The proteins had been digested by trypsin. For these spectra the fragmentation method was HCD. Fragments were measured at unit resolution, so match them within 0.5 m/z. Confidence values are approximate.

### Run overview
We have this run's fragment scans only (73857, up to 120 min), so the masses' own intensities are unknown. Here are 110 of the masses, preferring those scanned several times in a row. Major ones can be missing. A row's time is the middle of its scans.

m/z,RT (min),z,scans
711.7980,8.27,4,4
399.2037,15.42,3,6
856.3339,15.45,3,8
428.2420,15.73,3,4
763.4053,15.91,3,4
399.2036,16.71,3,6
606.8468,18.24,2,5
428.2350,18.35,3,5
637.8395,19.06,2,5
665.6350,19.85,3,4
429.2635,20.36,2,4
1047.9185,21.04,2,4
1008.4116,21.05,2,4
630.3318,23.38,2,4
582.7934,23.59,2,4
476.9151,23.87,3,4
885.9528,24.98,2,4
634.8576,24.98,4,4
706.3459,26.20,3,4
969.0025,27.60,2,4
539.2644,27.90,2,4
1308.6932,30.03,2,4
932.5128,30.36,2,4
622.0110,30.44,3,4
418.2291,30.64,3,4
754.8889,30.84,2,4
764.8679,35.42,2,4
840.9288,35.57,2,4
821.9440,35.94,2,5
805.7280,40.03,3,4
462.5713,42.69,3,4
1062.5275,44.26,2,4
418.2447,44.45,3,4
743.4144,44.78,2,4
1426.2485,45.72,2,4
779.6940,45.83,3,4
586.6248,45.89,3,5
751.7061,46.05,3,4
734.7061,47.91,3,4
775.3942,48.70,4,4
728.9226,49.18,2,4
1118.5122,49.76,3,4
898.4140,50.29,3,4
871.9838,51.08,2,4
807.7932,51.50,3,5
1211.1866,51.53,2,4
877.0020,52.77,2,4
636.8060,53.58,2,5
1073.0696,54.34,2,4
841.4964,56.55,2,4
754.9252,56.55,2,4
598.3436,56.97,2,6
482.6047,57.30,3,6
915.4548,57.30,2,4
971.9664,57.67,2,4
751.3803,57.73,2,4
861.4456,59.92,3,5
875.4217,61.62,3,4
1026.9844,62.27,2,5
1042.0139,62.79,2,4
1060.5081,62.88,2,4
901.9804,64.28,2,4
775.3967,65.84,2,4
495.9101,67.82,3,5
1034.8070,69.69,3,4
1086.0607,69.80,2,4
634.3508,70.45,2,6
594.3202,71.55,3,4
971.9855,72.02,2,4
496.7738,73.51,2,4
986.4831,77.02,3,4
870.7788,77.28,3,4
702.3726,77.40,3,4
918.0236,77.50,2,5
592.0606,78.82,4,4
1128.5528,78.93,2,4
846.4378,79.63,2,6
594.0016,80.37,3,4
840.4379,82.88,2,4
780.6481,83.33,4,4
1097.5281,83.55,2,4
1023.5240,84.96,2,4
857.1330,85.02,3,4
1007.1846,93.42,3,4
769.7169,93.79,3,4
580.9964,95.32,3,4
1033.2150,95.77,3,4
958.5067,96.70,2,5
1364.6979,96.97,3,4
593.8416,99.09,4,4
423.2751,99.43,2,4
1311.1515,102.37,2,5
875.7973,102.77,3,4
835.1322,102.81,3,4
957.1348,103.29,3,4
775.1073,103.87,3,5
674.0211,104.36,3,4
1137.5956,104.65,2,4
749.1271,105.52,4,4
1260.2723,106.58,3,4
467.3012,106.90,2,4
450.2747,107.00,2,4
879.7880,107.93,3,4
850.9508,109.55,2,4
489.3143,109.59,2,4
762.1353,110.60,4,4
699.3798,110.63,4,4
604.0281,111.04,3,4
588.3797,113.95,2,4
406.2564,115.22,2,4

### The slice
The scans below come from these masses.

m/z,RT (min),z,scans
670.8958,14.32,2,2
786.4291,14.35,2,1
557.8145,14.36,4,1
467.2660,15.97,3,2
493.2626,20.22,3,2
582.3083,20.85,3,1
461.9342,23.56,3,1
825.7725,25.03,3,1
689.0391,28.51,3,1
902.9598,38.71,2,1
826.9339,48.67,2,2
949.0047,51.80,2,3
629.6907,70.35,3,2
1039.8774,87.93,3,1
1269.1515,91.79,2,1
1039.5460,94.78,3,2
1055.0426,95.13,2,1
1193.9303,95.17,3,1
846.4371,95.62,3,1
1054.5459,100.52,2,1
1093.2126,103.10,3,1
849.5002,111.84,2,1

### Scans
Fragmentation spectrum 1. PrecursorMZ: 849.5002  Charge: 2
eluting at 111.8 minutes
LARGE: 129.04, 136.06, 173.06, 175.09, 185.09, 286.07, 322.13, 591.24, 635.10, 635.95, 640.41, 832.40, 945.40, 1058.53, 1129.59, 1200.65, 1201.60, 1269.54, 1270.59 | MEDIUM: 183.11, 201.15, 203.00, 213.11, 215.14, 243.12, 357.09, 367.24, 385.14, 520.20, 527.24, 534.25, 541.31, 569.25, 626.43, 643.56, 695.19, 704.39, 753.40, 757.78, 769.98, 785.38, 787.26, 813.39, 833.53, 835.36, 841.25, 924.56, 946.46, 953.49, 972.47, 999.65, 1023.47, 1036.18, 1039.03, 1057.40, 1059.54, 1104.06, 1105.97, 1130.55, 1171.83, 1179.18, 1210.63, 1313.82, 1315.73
Leading candidate: VITALAALIQLGPDFR
Confidence in the match: 99%
Peaks accounted for: 322.13 [y2+], 945.40 [y8+], 1200.65 [y11+], 591.24 [y5+], 286.07 [a3+], 1058.53 [y9+], 185.09 [a2+], 832.40 [y7+], 1201.60 [y11+ isotope], 1129.59 [y10+], 175.09 [y1+], 640.41 [b7+], 534.25 [y4+], 213.11 [b2+], 946.46 [y8+ isotope], 1130.55 [y10+ isotope], 704.39 [y6+], 833.53 [y7+ isotope], 541.31 [a6+], 385.14 [b4+], 367.24 [b4-H2O+], 753.40 [b8+], 1313.82 [y12+], 569.25 [b6+]

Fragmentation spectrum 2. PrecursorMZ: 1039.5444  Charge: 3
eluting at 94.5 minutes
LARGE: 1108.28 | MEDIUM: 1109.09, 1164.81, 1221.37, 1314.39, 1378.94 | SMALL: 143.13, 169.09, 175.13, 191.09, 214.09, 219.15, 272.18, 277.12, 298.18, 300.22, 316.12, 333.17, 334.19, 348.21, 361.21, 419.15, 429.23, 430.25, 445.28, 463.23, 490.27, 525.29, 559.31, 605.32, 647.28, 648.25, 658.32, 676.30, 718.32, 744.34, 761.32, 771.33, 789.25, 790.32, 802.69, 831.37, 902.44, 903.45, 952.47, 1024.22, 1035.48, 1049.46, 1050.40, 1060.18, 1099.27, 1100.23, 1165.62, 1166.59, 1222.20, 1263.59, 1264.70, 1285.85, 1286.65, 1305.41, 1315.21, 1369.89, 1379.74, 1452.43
Leading candidate: AAAFEGELIPASQIDRLATLPTYEEAIAR
Confidence in the match: 99%
Peaks accounted for: 1108.28 [y20++], 1314.39 [y24++], 1164.81 [y21++], 1221.37 [y22++], 1378.94 [y25++], 789.25 [b8+], 1049.46 [y9+], 214.09 [b3+], 802.69 [y14++], 1050.40 [y9+ isotope], 676.30 [b7+], 333.17 [a4+], 143.13 [b2+], 1452.43 [y26++], 1099.27 [y20-H2O++], 790.32 [b8+ isotope], 1263.59 [y11+], 490.27 [b5+], 902.44 [b9+], 1369.89 [y25-H2O++], 175.13 [y1+], 1024.22 [y18++], 361.21 [b4+], 1264.70 [y11+ isotope], 903.45 [b9+ isotope]

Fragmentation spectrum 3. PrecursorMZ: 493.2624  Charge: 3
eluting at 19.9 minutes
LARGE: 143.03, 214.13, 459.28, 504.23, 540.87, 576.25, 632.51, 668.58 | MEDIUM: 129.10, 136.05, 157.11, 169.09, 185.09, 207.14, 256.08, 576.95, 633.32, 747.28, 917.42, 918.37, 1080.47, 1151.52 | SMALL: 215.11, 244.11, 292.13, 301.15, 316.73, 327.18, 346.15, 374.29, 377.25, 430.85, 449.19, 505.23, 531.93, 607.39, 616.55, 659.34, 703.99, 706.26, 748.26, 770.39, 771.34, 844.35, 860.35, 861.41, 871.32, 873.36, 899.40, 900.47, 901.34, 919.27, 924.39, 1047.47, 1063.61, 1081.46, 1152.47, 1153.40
Leading candidate: AAALAYGLDKGTGNR
Confidence in the match: 99%
Peaks accounted for: 540.87 [y10++], 576.25 [y11++], 143.03 [b2+], 668.58 [y13++], 632.51 [y12++ or y6+], 504.23 [y5+], 459.28 [y9++], 214.13 [b3+], 917.42 [y9+], 157.11 [y1-H2O+], 747.28 [y7+], 136.05 [imm(Y)], 1080.47 [y10+], 918.37 [y9+ isotope], 1151.52 [y11+], 505.23 [y5+ isotope], 659.34 [y13-H2O++], 703.99 [y14++], 430.85 [y8++], 374.29 [y7++], 1081.46 [y10+ isotope], 860.35 [y8+], 327.18 [b4+], 748.26 [y7+ isotope], 531.93 [y10-H2O++], 346.15 [y3+], 1152.47 [y11+ isotope], 316.73 [y6++], 900.47 [y9-NH3+], 861.41 [y8+ isotope], 899.40 [y9-H2O+], 901.34 [y9-NH3+ isotope]

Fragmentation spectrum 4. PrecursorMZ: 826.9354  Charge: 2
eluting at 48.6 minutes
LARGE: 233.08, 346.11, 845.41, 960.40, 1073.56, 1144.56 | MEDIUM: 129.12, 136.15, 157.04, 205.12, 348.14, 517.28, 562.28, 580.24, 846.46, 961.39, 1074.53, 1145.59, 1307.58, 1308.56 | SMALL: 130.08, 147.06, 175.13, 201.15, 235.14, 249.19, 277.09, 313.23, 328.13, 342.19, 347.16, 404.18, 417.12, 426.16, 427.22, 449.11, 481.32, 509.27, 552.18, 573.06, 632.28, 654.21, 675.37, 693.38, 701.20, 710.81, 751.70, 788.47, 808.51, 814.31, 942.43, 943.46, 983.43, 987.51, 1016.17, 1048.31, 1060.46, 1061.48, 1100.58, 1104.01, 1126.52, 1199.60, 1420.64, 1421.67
Leading candidate: TMLYAIN[Deamidated]GGVDEKLK
Confidence in the match: 98%
Peaks accounted for: 960.40 [y9+], 233.08 [b2+], 1073.56 [y10+], 346.11 [b3+], 1144.56 [y11+], 845.41 [y8+], 961.39 [y9+ isotope], 1307.58 [y12+], 205.12 [a2+], 1145.59 [y11+ isotope], 1074.53 [y10+ isotope], 129.12 [y1-H2O+], 1308.56 [y12+ isotope], 517.28 [y4+], 580.24 [b5+], 846.46 [y8+ isotope], 562.28 [b5-H2O+], 136.15 [imm(Y)], 147.06 [y1+], 1420.64 [y13+], 710.81 [y13++], 1126.52 [y11-H2O+], 632.28 [y5+], 552.18 [a5+], 943.46 [y9-NH3+], 654.21 [y12++], 509.27 [b4+], 942.43 [y9-H2O+], 808.51 [b7+], 328.13 [b3-H2O+], 1421.67 [y13+ isotope], 693.38 [b6+], 675.37 [b6-H2O+], 788.47 [y7+]

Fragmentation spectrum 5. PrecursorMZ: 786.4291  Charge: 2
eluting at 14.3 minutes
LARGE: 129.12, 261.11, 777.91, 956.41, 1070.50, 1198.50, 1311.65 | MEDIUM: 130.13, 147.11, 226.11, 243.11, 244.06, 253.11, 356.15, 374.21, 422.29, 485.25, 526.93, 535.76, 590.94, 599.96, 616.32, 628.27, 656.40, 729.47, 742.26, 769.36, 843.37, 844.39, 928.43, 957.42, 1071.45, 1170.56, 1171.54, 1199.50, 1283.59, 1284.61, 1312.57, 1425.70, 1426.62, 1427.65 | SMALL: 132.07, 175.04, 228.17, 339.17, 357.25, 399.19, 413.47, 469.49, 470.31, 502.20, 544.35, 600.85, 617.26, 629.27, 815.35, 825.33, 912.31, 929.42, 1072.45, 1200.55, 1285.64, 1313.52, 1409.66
Leading candidate: LRETQNTLNQLNK
Confidence in the match: 99%
Peaks accounted for: 261.11 [y2+], 129.12 [y1-H2O+], 956.41 [b8+], 1070.50 [b9+], 1311.65 [b11+], 1198.50 [b10+], 599.96 [b10++], 147.11 [y1+], 1199.50 [b10+ isotope], 843.37 [b7+], 374.21 [y3+], 957.42 [b8+ isotope], 1071.45 [b9+ isotope], 244.06 [y2-NH3+], 243.11 [y2-H2O+], 1312.57 [b11+ isotope], 729.47 [y6+], 928.43 [a8+], 616.32 [y5+], 742.26 [b6+], 535.76 [b9++], 1170.56 [a10+], 253.11 [b2-NH3+], 844.39 [b7+ isotope], 1425.70 [b12+], 485.25 [y4-NH3+], 628.27 [b5+], 656.40 [b11++], 356.15 [y3-H2O+], 422.29 [b7++], 502.20 [y4+], 399.19 [b3+], 617.26 [y5+ isotope], 815.35 [a7+], 825.33 [b7-H2O+]

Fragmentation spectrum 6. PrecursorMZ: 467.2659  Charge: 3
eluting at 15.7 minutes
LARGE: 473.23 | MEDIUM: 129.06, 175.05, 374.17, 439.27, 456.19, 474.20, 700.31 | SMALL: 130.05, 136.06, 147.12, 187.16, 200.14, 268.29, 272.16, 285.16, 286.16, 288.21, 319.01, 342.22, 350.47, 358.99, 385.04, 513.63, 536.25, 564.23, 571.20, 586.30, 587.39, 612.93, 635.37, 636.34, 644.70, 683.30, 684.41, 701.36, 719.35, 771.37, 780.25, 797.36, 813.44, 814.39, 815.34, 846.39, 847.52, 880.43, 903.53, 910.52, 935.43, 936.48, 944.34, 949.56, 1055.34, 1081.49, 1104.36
Leading candidate: KGK[Carbamyl]VPM[Oxidation]NIVAQR
Confidence in the match: 85%
Could also be: something unlisted [15%]
Peaks accounted for: 473.23 [y4+], 374.17 [y3+], 474.20 [y4+ isotope], 439.27 [b4-NH3+], 456.19 [b4+], 175.05 [y1+], 700.31 [y6+ or b6+], 586.30 [y5+], 285.16 [y2-H2O+], 797.36 [b7-NH3+], 814.39 [b7+], 536.25 [b5-NH3+], 587.39 [y5+ isotope], 944.34 [y8+], 815.34 [b7+ isotope]

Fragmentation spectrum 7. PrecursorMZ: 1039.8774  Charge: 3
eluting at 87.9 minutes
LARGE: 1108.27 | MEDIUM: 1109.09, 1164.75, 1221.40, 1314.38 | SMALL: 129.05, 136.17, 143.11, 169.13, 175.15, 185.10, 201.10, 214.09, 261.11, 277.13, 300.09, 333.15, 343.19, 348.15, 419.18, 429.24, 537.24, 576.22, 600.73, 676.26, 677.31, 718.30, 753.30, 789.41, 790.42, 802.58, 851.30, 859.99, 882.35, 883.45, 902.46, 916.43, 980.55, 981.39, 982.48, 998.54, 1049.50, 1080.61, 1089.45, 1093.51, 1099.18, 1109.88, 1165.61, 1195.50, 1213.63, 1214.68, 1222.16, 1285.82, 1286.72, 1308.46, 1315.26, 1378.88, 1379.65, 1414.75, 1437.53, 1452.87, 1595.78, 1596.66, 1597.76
Leading candidate: AAAFEGELIPASQIDRLATLPTYEEAIAR at M+1
Confidence in the match: 80%
Could also be: AAAFEGELIPASQ[Deamidated]IDRLATLPTYEEAIAR [5%]; something unlisted [15%]
Peaks accounted for (best match): 1108.27 [y20++], 1164.75 [y21++], 1314.38 [y24++], 1221.40 [y22++], 1378.88 [y25++], 981.39 [b10-H2O+], 859.99 [y15++], 802.58 [y14++], 214.09 [b3+], 789.41 [b8+], 676.26 [b7+], 982.48 [b10-H2O+ isotope], 175.15 [y1+], 1049.50 [y9+], 143.11 [b2+], 677.31 [b7+ isotope], 136.17 [imm(Y)], 902.46 [b9+], 343.19 [b4-H2O+], 980.55 [y17++], 916.43 [y16++]

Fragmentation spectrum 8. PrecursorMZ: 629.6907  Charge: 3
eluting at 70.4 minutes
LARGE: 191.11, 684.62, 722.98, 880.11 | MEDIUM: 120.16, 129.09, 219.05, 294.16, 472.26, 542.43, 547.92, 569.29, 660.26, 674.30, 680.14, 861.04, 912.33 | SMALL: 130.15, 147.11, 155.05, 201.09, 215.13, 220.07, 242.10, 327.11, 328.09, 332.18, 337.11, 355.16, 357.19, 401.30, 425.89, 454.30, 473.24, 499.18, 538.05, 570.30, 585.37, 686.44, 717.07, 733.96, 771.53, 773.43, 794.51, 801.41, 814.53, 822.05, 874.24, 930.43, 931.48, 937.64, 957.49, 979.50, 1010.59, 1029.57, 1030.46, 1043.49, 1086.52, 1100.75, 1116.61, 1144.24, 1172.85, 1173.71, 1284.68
Leading candidate: KVFVAEPSVEDTIAILR
Confidence in the match: 99%
Peaks accounted for: 880.11 [y16++], 472.26 [y4+], 674.30 [b6+], 120.16 [imm(F)], 801.41 [y7+], 585.37 [y5+], 930.43 [y8+], 686.44 [y6+], 771.53 [b7+], 931.48 [y8+ isotope], 201.09 [y3++], 473.24 [y4+ isotope], 957.49 [b9+], 1029.57 [y9+], 454.30 [y4-H2O+], 1086.52 [b10+], 357.19 [b3-H2O+], 1116.61 [y10+], 1284.68 [b12-H2O+]

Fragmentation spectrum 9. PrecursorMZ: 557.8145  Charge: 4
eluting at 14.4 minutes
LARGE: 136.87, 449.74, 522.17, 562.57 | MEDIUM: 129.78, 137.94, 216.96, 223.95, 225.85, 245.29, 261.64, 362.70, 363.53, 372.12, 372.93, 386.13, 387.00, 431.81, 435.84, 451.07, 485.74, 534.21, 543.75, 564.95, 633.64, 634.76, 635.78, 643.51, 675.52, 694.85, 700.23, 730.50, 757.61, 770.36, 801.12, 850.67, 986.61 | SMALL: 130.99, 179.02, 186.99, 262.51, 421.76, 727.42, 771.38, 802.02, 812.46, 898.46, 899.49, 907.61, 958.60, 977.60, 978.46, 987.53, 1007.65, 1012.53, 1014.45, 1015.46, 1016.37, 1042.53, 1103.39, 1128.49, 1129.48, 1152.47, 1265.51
Leading candidate: DVAIARM[Oxidation]KNALQ[Deamidated]ELIIDGIK
Confidence in the match: 30%
Could also be: DVAIAR[Deamidated]M[Oxidation]KNALQELIIDGIK [5%]; something unlisted [65%]
Peaks accounted for (best match): 451.07 [y8++ or b8++], 694.85 [b19+++], 216.96 [y4++], 543.75 [b10++], 186.99 [a2+], 899.49 [b16++], 1012.53 [y9-NH3+], 1007.65 [y18++]

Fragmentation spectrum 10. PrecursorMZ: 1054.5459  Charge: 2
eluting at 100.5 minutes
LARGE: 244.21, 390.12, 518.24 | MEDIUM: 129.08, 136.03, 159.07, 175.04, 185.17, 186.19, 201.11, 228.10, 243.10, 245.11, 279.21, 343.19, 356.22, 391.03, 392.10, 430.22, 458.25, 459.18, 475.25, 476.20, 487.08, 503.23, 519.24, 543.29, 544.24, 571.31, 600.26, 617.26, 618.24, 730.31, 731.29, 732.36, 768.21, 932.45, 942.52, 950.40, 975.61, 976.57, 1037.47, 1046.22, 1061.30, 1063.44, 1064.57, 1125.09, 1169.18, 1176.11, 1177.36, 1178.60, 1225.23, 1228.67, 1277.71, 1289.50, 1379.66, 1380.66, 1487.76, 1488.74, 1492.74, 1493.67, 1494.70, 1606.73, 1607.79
Leading candidate: FGGQILDTVDIENYISVPK
Confidence in the match: 99%
Peaks accounted for: 244.21 [y2+], 390.12 [b4+], 136.03 [imm(Y)], 503.23 [b5+], 430.22 [y4+], 129.08 [y1-H2O+], 731.29 [b7+], 475.25 [a5+], 1492.74 [y13+], 543.29 [y5+], 343.19 [y3+], 932.45 [y8-NH3+]

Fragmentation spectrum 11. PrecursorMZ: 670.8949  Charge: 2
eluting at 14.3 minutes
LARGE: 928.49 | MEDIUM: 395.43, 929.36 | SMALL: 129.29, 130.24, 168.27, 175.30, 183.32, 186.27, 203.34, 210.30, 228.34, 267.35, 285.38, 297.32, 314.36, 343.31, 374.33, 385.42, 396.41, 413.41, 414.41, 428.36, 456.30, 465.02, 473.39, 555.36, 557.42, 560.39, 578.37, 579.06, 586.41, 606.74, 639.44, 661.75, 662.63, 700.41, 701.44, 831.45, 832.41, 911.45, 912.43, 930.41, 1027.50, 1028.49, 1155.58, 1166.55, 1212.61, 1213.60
Compared with scan 6, this peptide measures about 59.00 Da lighter. The peaks in common include scan 6's y1+, y3+, y4+ and y5+.
Leading candidate: KGKVPMNIVAQR
Confidence in the match: 99%
Peaks accounted for: 928.49 [y8+], 929.36 [y8+ isotope], 395.43 [b4-H2O+], 413.41 [b4+], 1027.50 [y9+], 314.36 [b3+], 385.42 [a4+], 186.27 [b2+], 1212.61 [y11+], 1028.49 [y9+ isotope], 175.30 [y1+], 465.02 [y8++], 1213.60 [y11+ isotope], 700.41 [y6+], 831.45 [y7+], 456.30 [y4-NH3+], 414.41 [b4+ isotope], 473.39 [y4+], 911.45 [y8-NH3+], 374.33 [y3+], 586.41 [y5+], 832.41 [y7+ isotope], 701.44 [y6+ isotope], 912.43 [y8-NH3+ isotope]

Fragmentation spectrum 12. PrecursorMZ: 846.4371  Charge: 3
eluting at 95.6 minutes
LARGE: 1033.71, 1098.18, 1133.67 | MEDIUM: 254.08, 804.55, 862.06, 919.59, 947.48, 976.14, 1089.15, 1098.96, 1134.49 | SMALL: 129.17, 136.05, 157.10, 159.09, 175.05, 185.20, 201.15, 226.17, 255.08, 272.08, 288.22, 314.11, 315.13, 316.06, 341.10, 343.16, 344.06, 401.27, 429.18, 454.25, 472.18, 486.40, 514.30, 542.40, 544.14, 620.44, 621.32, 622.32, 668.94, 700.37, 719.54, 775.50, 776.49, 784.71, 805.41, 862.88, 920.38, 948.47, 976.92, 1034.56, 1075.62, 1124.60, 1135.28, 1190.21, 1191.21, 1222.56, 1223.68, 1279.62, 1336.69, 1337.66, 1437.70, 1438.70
Leading candidate: GTIAEDLN[Deamidated]DGLTGGFKGDNFLLIR
Confidence in the match: 95%
Peaks accounted for: 1133.67 [y21++], 1098.18 [y20++], 1033.71 [y19++], 254.08 [b3-H2O+], 919.59 [y17++], 804.55 [y15++], 976.14 [y18++], 862.06 [y16++], 1089.15 [y20-H2O++], 947.48 [y8+], 719.54 [y13++], 272.08 [b3+], 775.50 [y6+], 175.05 [y1+], 1190.21 [y22++], 1336.69 [y12+], 1124.60 [y21-H2O++], 343.16 [b4+], 1437.70 [y13+], 401.27 [y3+], 948.47 [y8+ isotope], 1438.70 [y13+ isotope], 157.10 [y1-H2O+], 668.94 [y12++], 159.09 [b2+], 201.15 [y3++], 454.25 [b5-H2O+], 1075.62 [y9+], 1337.66 [y12+ isotope], 776.49 [y6+ isotope], 288.22 [y2+], 1279.62 [y11+], 1222.56 [y10+], 514.30 [y4+], 700.37 [b7+], 472.18 [b5+]

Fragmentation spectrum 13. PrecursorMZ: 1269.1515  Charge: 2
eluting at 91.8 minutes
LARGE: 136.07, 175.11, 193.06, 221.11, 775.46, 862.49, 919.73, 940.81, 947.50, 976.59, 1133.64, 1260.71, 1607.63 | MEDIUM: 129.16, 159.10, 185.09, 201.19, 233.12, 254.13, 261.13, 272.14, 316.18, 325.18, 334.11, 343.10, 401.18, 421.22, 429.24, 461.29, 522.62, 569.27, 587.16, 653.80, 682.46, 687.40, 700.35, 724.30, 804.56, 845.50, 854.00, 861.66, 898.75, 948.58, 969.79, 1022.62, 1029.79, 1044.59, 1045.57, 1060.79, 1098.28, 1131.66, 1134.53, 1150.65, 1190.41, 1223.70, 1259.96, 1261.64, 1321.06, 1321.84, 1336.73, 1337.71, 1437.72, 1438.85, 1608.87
The same neutral mass as scan 12, in a different charge state, but 4 min earlier. Recurring here: scan 12's y6+, y8+, y12+, y13+, y15++, y17++, y20++ and y21++.
Leading candidate: GTIAEDLN[Deamidated]DGLTGGFKGDNFLLIR
Confidence in the match: 65%
Could also be: GTIAEDLNDGLTGGFKGDN[Deamidated]FLLIR [5%]; something unlisted [30%]
Peaks accounted for (best match): 919.73 [y17++], 175.11 [y1+], 1133.64 [y21++], 775.46 [y6+], 947.50 [y8+], 254.13 [b3-H2O+], 1098.28 [y20++], 1437.72 [y13+], 804.56 [y15++], 1336.73 [y12+], 272.14 [b3+], 401.18 [y3+], 1438.85 [y13+ isotope], 343.10 [b4+], 569.27 [b6-H2O+], 682.46 [b7-H2O+], 1259.96 [precursor-H2O++], 325.18 [b4-H2O+], 159.10 [b2+], 1337.71 [y12+ isotope], 700.35 [b7+], 587.16 [b6+]

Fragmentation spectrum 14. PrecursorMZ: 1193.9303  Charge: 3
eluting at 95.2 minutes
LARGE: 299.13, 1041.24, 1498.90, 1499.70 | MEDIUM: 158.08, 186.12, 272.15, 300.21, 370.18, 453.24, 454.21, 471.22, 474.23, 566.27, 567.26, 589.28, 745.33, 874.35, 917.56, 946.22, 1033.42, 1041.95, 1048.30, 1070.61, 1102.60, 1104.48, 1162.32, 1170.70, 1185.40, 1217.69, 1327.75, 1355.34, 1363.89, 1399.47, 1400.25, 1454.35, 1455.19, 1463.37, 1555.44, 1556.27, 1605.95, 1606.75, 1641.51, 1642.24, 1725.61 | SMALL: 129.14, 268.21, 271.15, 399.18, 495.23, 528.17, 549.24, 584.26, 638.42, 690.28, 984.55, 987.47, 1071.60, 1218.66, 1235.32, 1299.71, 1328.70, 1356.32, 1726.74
Leading candidate: NALATIAQAQEESLGDNKPADDLLNLEGVDRDLA
Confidence in the match: 99%
Peaks accounted for: 1498.90 [y28++], 299.13 [b3+], 453.24 [b5-H2O+], 1399.47 [y26++], 186.12 [b2+], 370.18 [b4+], 1605.95 [y30++], 566.27 [b6-H2O+], 1641.51 [y31++], 1555.44 [y29++], 158.08 [a2+], 471.22 [b5+], 745.33 [y7+], 1454.35 [y27-H2O++], 1170.70 [y22++], 1363.89 [y25++], 589.28 [y5+], 1070.61 [y20++], 1463.37 [y27++], 474.23 [y4+], 1041.95 [y19++], 1327.75 [y12+], 874.35 [y8+], 987.47 [y9+], 271.15 [a3+], 984.55 [y18++], 1299.71 [y24++], 584.26 [b6+], 638.42 [b7-NH3+], 1328.70 [y12+ isotope], 1235.32 [y23++]

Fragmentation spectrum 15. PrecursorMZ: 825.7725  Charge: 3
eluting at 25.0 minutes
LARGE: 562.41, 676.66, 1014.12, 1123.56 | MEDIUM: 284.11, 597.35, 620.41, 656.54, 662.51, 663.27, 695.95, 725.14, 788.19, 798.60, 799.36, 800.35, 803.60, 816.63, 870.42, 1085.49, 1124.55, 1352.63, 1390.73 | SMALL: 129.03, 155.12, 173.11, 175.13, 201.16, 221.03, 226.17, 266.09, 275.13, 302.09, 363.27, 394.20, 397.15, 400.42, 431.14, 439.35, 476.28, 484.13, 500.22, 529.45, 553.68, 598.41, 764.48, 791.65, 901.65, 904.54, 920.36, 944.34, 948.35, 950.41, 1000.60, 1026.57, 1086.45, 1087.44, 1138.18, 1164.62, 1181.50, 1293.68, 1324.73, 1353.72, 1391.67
Leading candidate: LSTFPQHHHPGIPGVAHSVISTR
Confidence in the match: 99%
Peaks accounted for: 1123.56 [y11+], 562.41 [y11++], 676.66 [b12++ or y19+++], 1014.12 [y19++], 662.51 [y6+], 695.95 [y14++], 1085.49 [b9+], 1124.55 [y11+ isotope], 284.11 [b3-H2O+], 799.36 [y7+], 1390.73 [y14+], 803.60 [b15++], 870.42 [y8+], 788.19 [y22+++], 620.41 [b11++], 1352.63 [b12+], 800.35 [y7+ isotope], 175.13 [y1+], 764.48 [y15++], 1138.18 [y21++], 484.13 [b13+++], 948.35 [b8+], 1086.45 [b9+ isotope], 1000.60 [b19++], 400.42 [y7++], 1026.57 [y10+], 363.27 [y3+], 901.65 [y17++], 1391.67 [y14+ isotope], 302.09 [b3+], 1353.72 [b12+ isotope], 201.16 [b2+], 431.14 [b4-H2O+], 920.36 [a8+], 1181.50 [y22++], 476.28 [y4+], 173.11 [a2+], 1293.68 [y13+], 1164.62 [b10-H2O+]

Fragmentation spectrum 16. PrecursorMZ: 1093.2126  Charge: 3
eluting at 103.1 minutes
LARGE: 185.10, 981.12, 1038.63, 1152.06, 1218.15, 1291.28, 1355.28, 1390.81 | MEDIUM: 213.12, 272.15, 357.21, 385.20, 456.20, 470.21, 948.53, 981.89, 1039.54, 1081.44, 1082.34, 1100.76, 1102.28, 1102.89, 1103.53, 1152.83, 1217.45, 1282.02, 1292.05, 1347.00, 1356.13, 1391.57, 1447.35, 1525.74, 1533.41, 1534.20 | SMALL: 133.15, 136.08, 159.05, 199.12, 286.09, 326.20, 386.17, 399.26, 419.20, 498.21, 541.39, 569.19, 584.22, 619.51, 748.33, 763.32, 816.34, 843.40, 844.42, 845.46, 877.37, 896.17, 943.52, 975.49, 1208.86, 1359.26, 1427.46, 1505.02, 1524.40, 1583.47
Leading candidate: IVGDLAQFMVQN[Deamidated]GLSRAEAEAQAEELSFPR
Confidence in the match: 90%
Could also be: IVGDLAQFMVQNGLSRAEAEAQ[Deamidated]AEELSFPR [5%]
Peaks accounted for (best match): 981.12 [y18++], 1291.28 [y23++], 1038.63 [y19++], 1355.28 [y24++], 1152.06 [y21++], 1390.81 [y25++], 185.10 [a2+], 1533.41 [y28++], 1102.89 [y20++], 385.20 [b4+], 1217.45 [y22++], 213.12 [b2+], 272.15 [y2+], 1447.35 [y26++], 470.21 [a5+], 948.53 [y8+], 975.49 [b9+], 1505.02 [y27++], 943.52 [y17-H2O++], 877.37 [y7+], 386.17 [b4+ isotope], 619.51 [y5+], 541.39 [a6+], 748.33 [y6+], 896.17 [y16++], 419.20 [y3+], 498.21 [b5+], 569.19 [b6+], 1524.40 [y28-H2O++], 844.42 [b8+], 843.40 [y15-H2O++]

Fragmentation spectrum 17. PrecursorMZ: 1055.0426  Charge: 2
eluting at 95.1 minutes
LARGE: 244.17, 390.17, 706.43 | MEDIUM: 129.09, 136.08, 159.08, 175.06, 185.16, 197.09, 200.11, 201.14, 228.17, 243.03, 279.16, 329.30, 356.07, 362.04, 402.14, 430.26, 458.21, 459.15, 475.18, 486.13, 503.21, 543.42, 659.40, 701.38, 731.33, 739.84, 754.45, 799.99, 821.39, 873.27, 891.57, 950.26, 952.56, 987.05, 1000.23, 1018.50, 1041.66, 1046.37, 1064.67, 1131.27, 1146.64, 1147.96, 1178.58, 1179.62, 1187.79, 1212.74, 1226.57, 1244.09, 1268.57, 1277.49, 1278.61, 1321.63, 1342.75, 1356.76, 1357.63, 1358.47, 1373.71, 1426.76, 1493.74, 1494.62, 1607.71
Against scan 10, the neutral mass is about 0.99 Da heavier. Recurring here: that scan's b4+, b5+, b7+, y2+, y4+ and y5+.
Leading candidate: FGGQILDTVDIEN[Deamidated]YISVPK
Confidence in the match: 99%
Peaks accounted for: 244.17 [y2+], 390.17 [b4+], 706.43 [y6+], 430.26 [y4+], 503.21 [b5+], 1178.58 [y10+], 1046.37 [precursor-H2O++], 129.09 [y1-H2O+], 1277.49 [y11+], 1179.62 [y10+ isotope], 136.08 [imm(Y)], 486.13 [b5-NH3+], 1493.74 [y13+], 475.18 [a5+], 821.39 [y7+], 543.42 [y5+], 1018.50 [a10+], 731.33 [b7+], 1278.61 [y11+ isotope]

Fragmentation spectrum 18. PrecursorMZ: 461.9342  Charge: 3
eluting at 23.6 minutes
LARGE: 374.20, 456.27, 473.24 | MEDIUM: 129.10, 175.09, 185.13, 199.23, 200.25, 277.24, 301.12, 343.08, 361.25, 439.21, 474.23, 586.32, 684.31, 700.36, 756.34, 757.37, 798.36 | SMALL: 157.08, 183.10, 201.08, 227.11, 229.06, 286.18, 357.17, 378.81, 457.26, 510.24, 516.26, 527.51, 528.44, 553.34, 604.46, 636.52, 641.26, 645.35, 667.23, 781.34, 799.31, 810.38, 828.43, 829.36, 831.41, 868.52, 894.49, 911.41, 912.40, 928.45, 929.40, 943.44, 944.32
Compared with scan 6, this peptide measures about 16.00 Da lighter. Shared peaks include that scan's y1+, y3+, y4+ and y5+. Moved by the same mass: that scan's b7+ to 798.36, y8+ to 928.45.
Leading candidate: KGK[Carbamyl]VPMNIVAQR
Confidence in the match: 70%
Could also be: K[Carbamyl]GKVPMNIVAQR [10%]; [Carbamyl]-KGKVPMNIVAQR [5%]
Peaks accounted for (best match): 473.24 [y4+], 374.20 [y3+], 456.27 [b4+ or b8++], 439.21 [b4-NH3+], 700.36 [y6+], 586.32 [y5+], 798.36 [b7+], 175.09 [y1+], 474.23 [y4+ isotope], 277.24 [b5++], 361.25 [b10+++], 343.08 [b6++], 684.31 [b6+], 357.17 [b3+], 229.06 [b6+++ or b4++], 157.08 [y1-H2O+], 286.18 [y2-NH3+], 781.34 [b7-NH3+], 799.31 [b7+ isotope], 667.23 [b6-NH3+], 553.34 [b5+], 831.41 [y7+], 894.49 [b8-NH3+], 928.45 [y8+]

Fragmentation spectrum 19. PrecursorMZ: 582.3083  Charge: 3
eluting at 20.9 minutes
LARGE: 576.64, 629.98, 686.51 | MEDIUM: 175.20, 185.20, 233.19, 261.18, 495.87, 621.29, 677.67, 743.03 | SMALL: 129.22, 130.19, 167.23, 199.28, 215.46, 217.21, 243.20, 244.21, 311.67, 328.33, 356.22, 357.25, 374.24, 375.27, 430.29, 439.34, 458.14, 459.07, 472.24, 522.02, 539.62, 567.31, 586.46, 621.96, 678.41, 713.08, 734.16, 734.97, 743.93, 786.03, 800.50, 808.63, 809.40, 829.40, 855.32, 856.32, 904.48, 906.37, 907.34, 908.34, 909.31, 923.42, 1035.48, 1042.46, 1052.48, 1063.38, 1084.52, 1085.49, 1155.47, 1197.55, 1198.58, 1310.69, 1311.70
Leading candidate: EMIISEVRNNEVRR
Confidence in the match: 99%
Peaks accounted for: 576.64 [precursor-H2O+++], 686.51 [y11++], 629.98 [y10++], 743.03 [y12++], 261.18 [b2+], 233.19 [a2+], 175.20 [y1+], 495.87 [y12+++], 621.29 [y10-H2O++ or y10-NH3++], 677.67 [y11-H2O++], 539.62 [y13+++], 734.16 [y12-H2O++], 522.02 [y8++], 243.20 [b2-H2O+], 458.14 [y11+++], 374.24 [b3+], 586.46 [y9++], 356.22 [b3-H2O+], 808.63 [y13++], 786.03 [b13++], 472.24 [y7++], 430.29 [y3+], 375.27 [b3+ isotope]

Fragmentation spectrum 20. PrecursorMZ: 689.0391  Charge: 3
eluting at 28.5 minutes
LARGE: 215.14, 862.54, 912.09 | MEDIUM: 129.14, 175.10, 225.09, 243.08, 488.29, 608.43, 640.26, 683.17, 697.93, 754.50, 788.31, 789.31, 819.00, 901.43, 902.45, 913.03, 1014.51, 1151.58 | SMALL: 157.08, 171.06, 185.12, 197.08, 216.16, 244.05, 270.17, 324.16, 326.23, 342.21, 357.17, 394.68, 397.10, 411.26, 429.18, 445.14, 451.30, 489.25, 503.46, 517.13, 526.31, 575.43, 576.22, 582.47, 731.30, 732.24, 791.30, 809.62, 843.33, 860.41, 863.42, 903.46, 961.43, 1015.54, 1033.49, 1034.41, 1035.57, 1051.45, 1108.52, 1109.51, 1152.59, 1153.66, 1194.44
Leading candidate: EIVSELDKHIIGQDNAKR
Confidence in the match: 99%
Peaks accounted for: 912.09 [y16++], 215.14 [a2+], 862.54 [y15++], 788.31 [y7+], 243.08 [b2+], 901.43 [y8+], 683.17 [precursor-H2O+++], 754.50 [y13++], 1151.58 [y10+], 175.10 [y1+], 902.45 [y8+ isotope], 1014.51 [y9+], 640.26 [y11++ or y17-H2O+++], 819.00 [y14++], 608.43 [y16+++], 225.09 [b2-H2O+], 488.29 [y4+], 697.93 [y12++], 576.22 [y10++], 732.24 [b13++], 157.08 [y1-H2O+], 1152.59 [y10+ isotope], 503.46 [y13+++], 1015.54 [y9+ isotope], 731.30 [y6+], 526.31 [b9++], 1033.49 [b9-H2O+], 575.43 [y15+++], 324.16 [b3-H2O+], 394.68 [y7++], 342.21 [b3+], 1034.41 [b9-H2O+ isotope], 1051.45 [b9+], 451.30 [y8++], 429.18 [b4+], 411.26 [b4-H2O+], 357.17 [y3-NH3+]

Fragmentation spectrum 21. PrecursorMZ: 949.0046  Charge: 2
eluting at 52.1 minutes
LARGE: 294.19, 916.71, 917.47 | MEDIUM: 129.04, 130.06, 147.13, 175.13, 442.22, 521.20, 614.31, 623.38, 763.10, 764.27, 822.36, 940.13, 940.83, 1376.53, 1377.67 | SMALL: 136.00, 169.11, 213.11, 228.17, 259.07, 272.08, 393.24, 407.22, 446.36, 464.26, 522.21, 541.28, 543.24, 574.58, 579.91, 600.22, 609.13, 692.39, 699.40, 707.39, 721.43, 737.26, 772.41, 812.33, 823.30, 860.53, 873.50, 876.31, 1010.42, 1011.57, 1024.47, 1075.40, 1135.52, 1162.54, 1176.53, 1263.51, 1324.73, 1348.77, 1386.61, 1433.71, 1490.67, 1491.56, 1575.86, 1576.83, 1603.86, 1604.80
Leading candidate: GIRDATSATTTTSLGGLFK
Confidence in the match: 99%
Peaks accounted for: 294.19 [y2+], 940.13 [precursor-H2O++], 521.20 [y5+], 129.04 [y1-H2O+], 147.13 [y1+], 1376.53 [b14+], 614.31 [b6+], 442.22 [b4+], 1377.67 [b14+ isotope], 822.36 [y8+], 721.43 [y7+], 1024.47 [y10+], 1075.40 [b11+], 1604.80 [b17+ isotope], 522.21 [y5+ isotope], 464.26 [y4+], 1176.53 [b12+], 772.41 [b8+], 1263.51 [b13+], 1603.86 [b17+], 407.22 [y3+], 1433.71 [b15+], 873.50 [b9+], 1490.67 [b16+], 446.36 [y4-H2O+]

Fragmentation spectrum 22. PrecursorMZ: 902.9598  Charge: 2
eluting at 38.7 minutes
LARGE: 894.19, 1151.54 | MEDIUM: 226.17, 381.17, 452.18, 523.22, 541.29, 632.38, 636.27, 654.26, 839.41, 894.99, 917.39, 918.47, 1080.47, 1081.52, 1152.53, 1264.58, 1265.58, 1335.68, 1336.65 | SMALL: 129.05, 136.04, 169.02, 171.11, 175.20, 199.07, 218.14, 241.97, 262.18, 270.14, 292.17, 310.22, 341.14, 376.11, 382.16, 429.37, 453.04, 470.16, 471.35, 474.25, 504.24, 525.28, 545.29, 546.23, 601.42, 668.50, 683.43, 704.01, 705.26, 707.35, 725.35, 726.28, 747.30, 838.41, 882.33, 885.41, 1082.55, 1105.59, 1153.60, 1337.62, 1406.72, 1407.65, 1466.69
Compared with scan 3, this peptide measures about 327.14 Da heavier. The peaks in common include scan 3's y5+, y7+, y9+, y10+, y11+, y13++ and y14++. Moved by the same mass: scan 3's b2+ to 470.16 (b5+ here), b3+ to 541.29 (b6+ here), b4+ to 654.26 (b7+ here).
Leading candidate: EPTAAALAYGLDKGTGNR
Confidence in the match: 99%
Peaks accounted for: 894.19 [precursor-H2O++], 1151.54 [y11+], 917.39 [y9+], 1152.53 [y11+ isotope], 1080.47 [y10+], 523.22 [b6-H2O+], 632.38 [y6+], 381.17 [b4-H2O+], 1335.68 [y13+], 452.18 [b5-H2O+], 1264.58 [y12+], 1336.65 [y13+ isotope], 1081.52 [y10+ isotope], 1265.58 [y12+ isotope], 541.29 [b6+], 918.47 [y9+ isotope], 636.27 [b7-H2O+], 654.26 [b7+], 1406.72 [y14+], 470.16 [b5+], 1407.65 [y14+ isotope], 838.41 [y17++], 747.30 [y7+], 504.24 [y5+], 725.35 [b8+], 453.04 [b5-H2O+ isotope], 668.50 [y13++], 310.22 [b3-H2O+], 199.07 [a2+], 704.01 [y14++], 707.35 [b8-H2O+], 175.20 [y1+], 136.04 [imm(Y)]

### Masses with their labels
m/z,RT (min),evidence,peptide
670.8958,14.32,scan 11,KGKVPMNIVAQR
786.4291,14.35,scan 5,LRETQNTLNQLNK
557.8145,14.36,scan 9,DVAIARM[Oxidation]KNALQ[Deamidated]ELIIDGIK (only a guess)
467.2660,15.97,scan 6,KGK[Carbamyl]VPM[Oxidation]NIVAQR
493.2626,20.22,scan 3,AAALAYGLDKGTGNR
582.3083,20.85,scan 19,EMIISEVRNNEVRR
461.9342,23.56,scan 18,KGK[Carbamyl]VPMNIVAQR (site uncertain)
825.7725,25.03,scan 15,LSTFPQHHHPGIPGVAHSVISTR
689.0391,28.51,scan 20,EIVSELDKHIIGQDNAKR
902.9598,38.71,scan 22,EPTAAALAYGLDKGTGNR
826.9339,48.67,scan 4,TMLYAIN[Deamidated]GGVDEKLK
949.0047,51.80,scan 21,GIRDATSATTTTSLGGLFK
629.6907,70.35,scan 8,KVFVAEPSVEDTIAILR
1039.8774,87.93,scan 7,AAAFEGELIPASQIDRLATLPTYEEAIAR at M+1 (uncertain)
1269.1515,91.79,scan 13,GTIAEDLN[Deamidated]DGLTGGFKGDNFLLIR (uncertain)
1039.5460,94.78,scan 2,AAAFEGELIPASQIDRLATLPTYEEAIAR
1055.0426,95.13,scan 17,FGGQILDTVDIEN[Deamidated]YISVPK
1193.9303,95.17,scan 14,NALATIAQAQEESLGDNKPADDLLNLEGVDRDLA
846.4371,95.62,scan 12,GTIAEDLN[Deamidated]DGLTGGFKGDNFLLIR
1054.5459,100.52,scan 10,FGGQILDTVDIENYISVPK
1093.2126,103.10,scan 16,IVGDLAQFMVQN[Deamidated]GLSRAEAEAQAEELSFPR (site uncertain)
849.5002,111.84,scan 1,VITALAALIQLGPDFR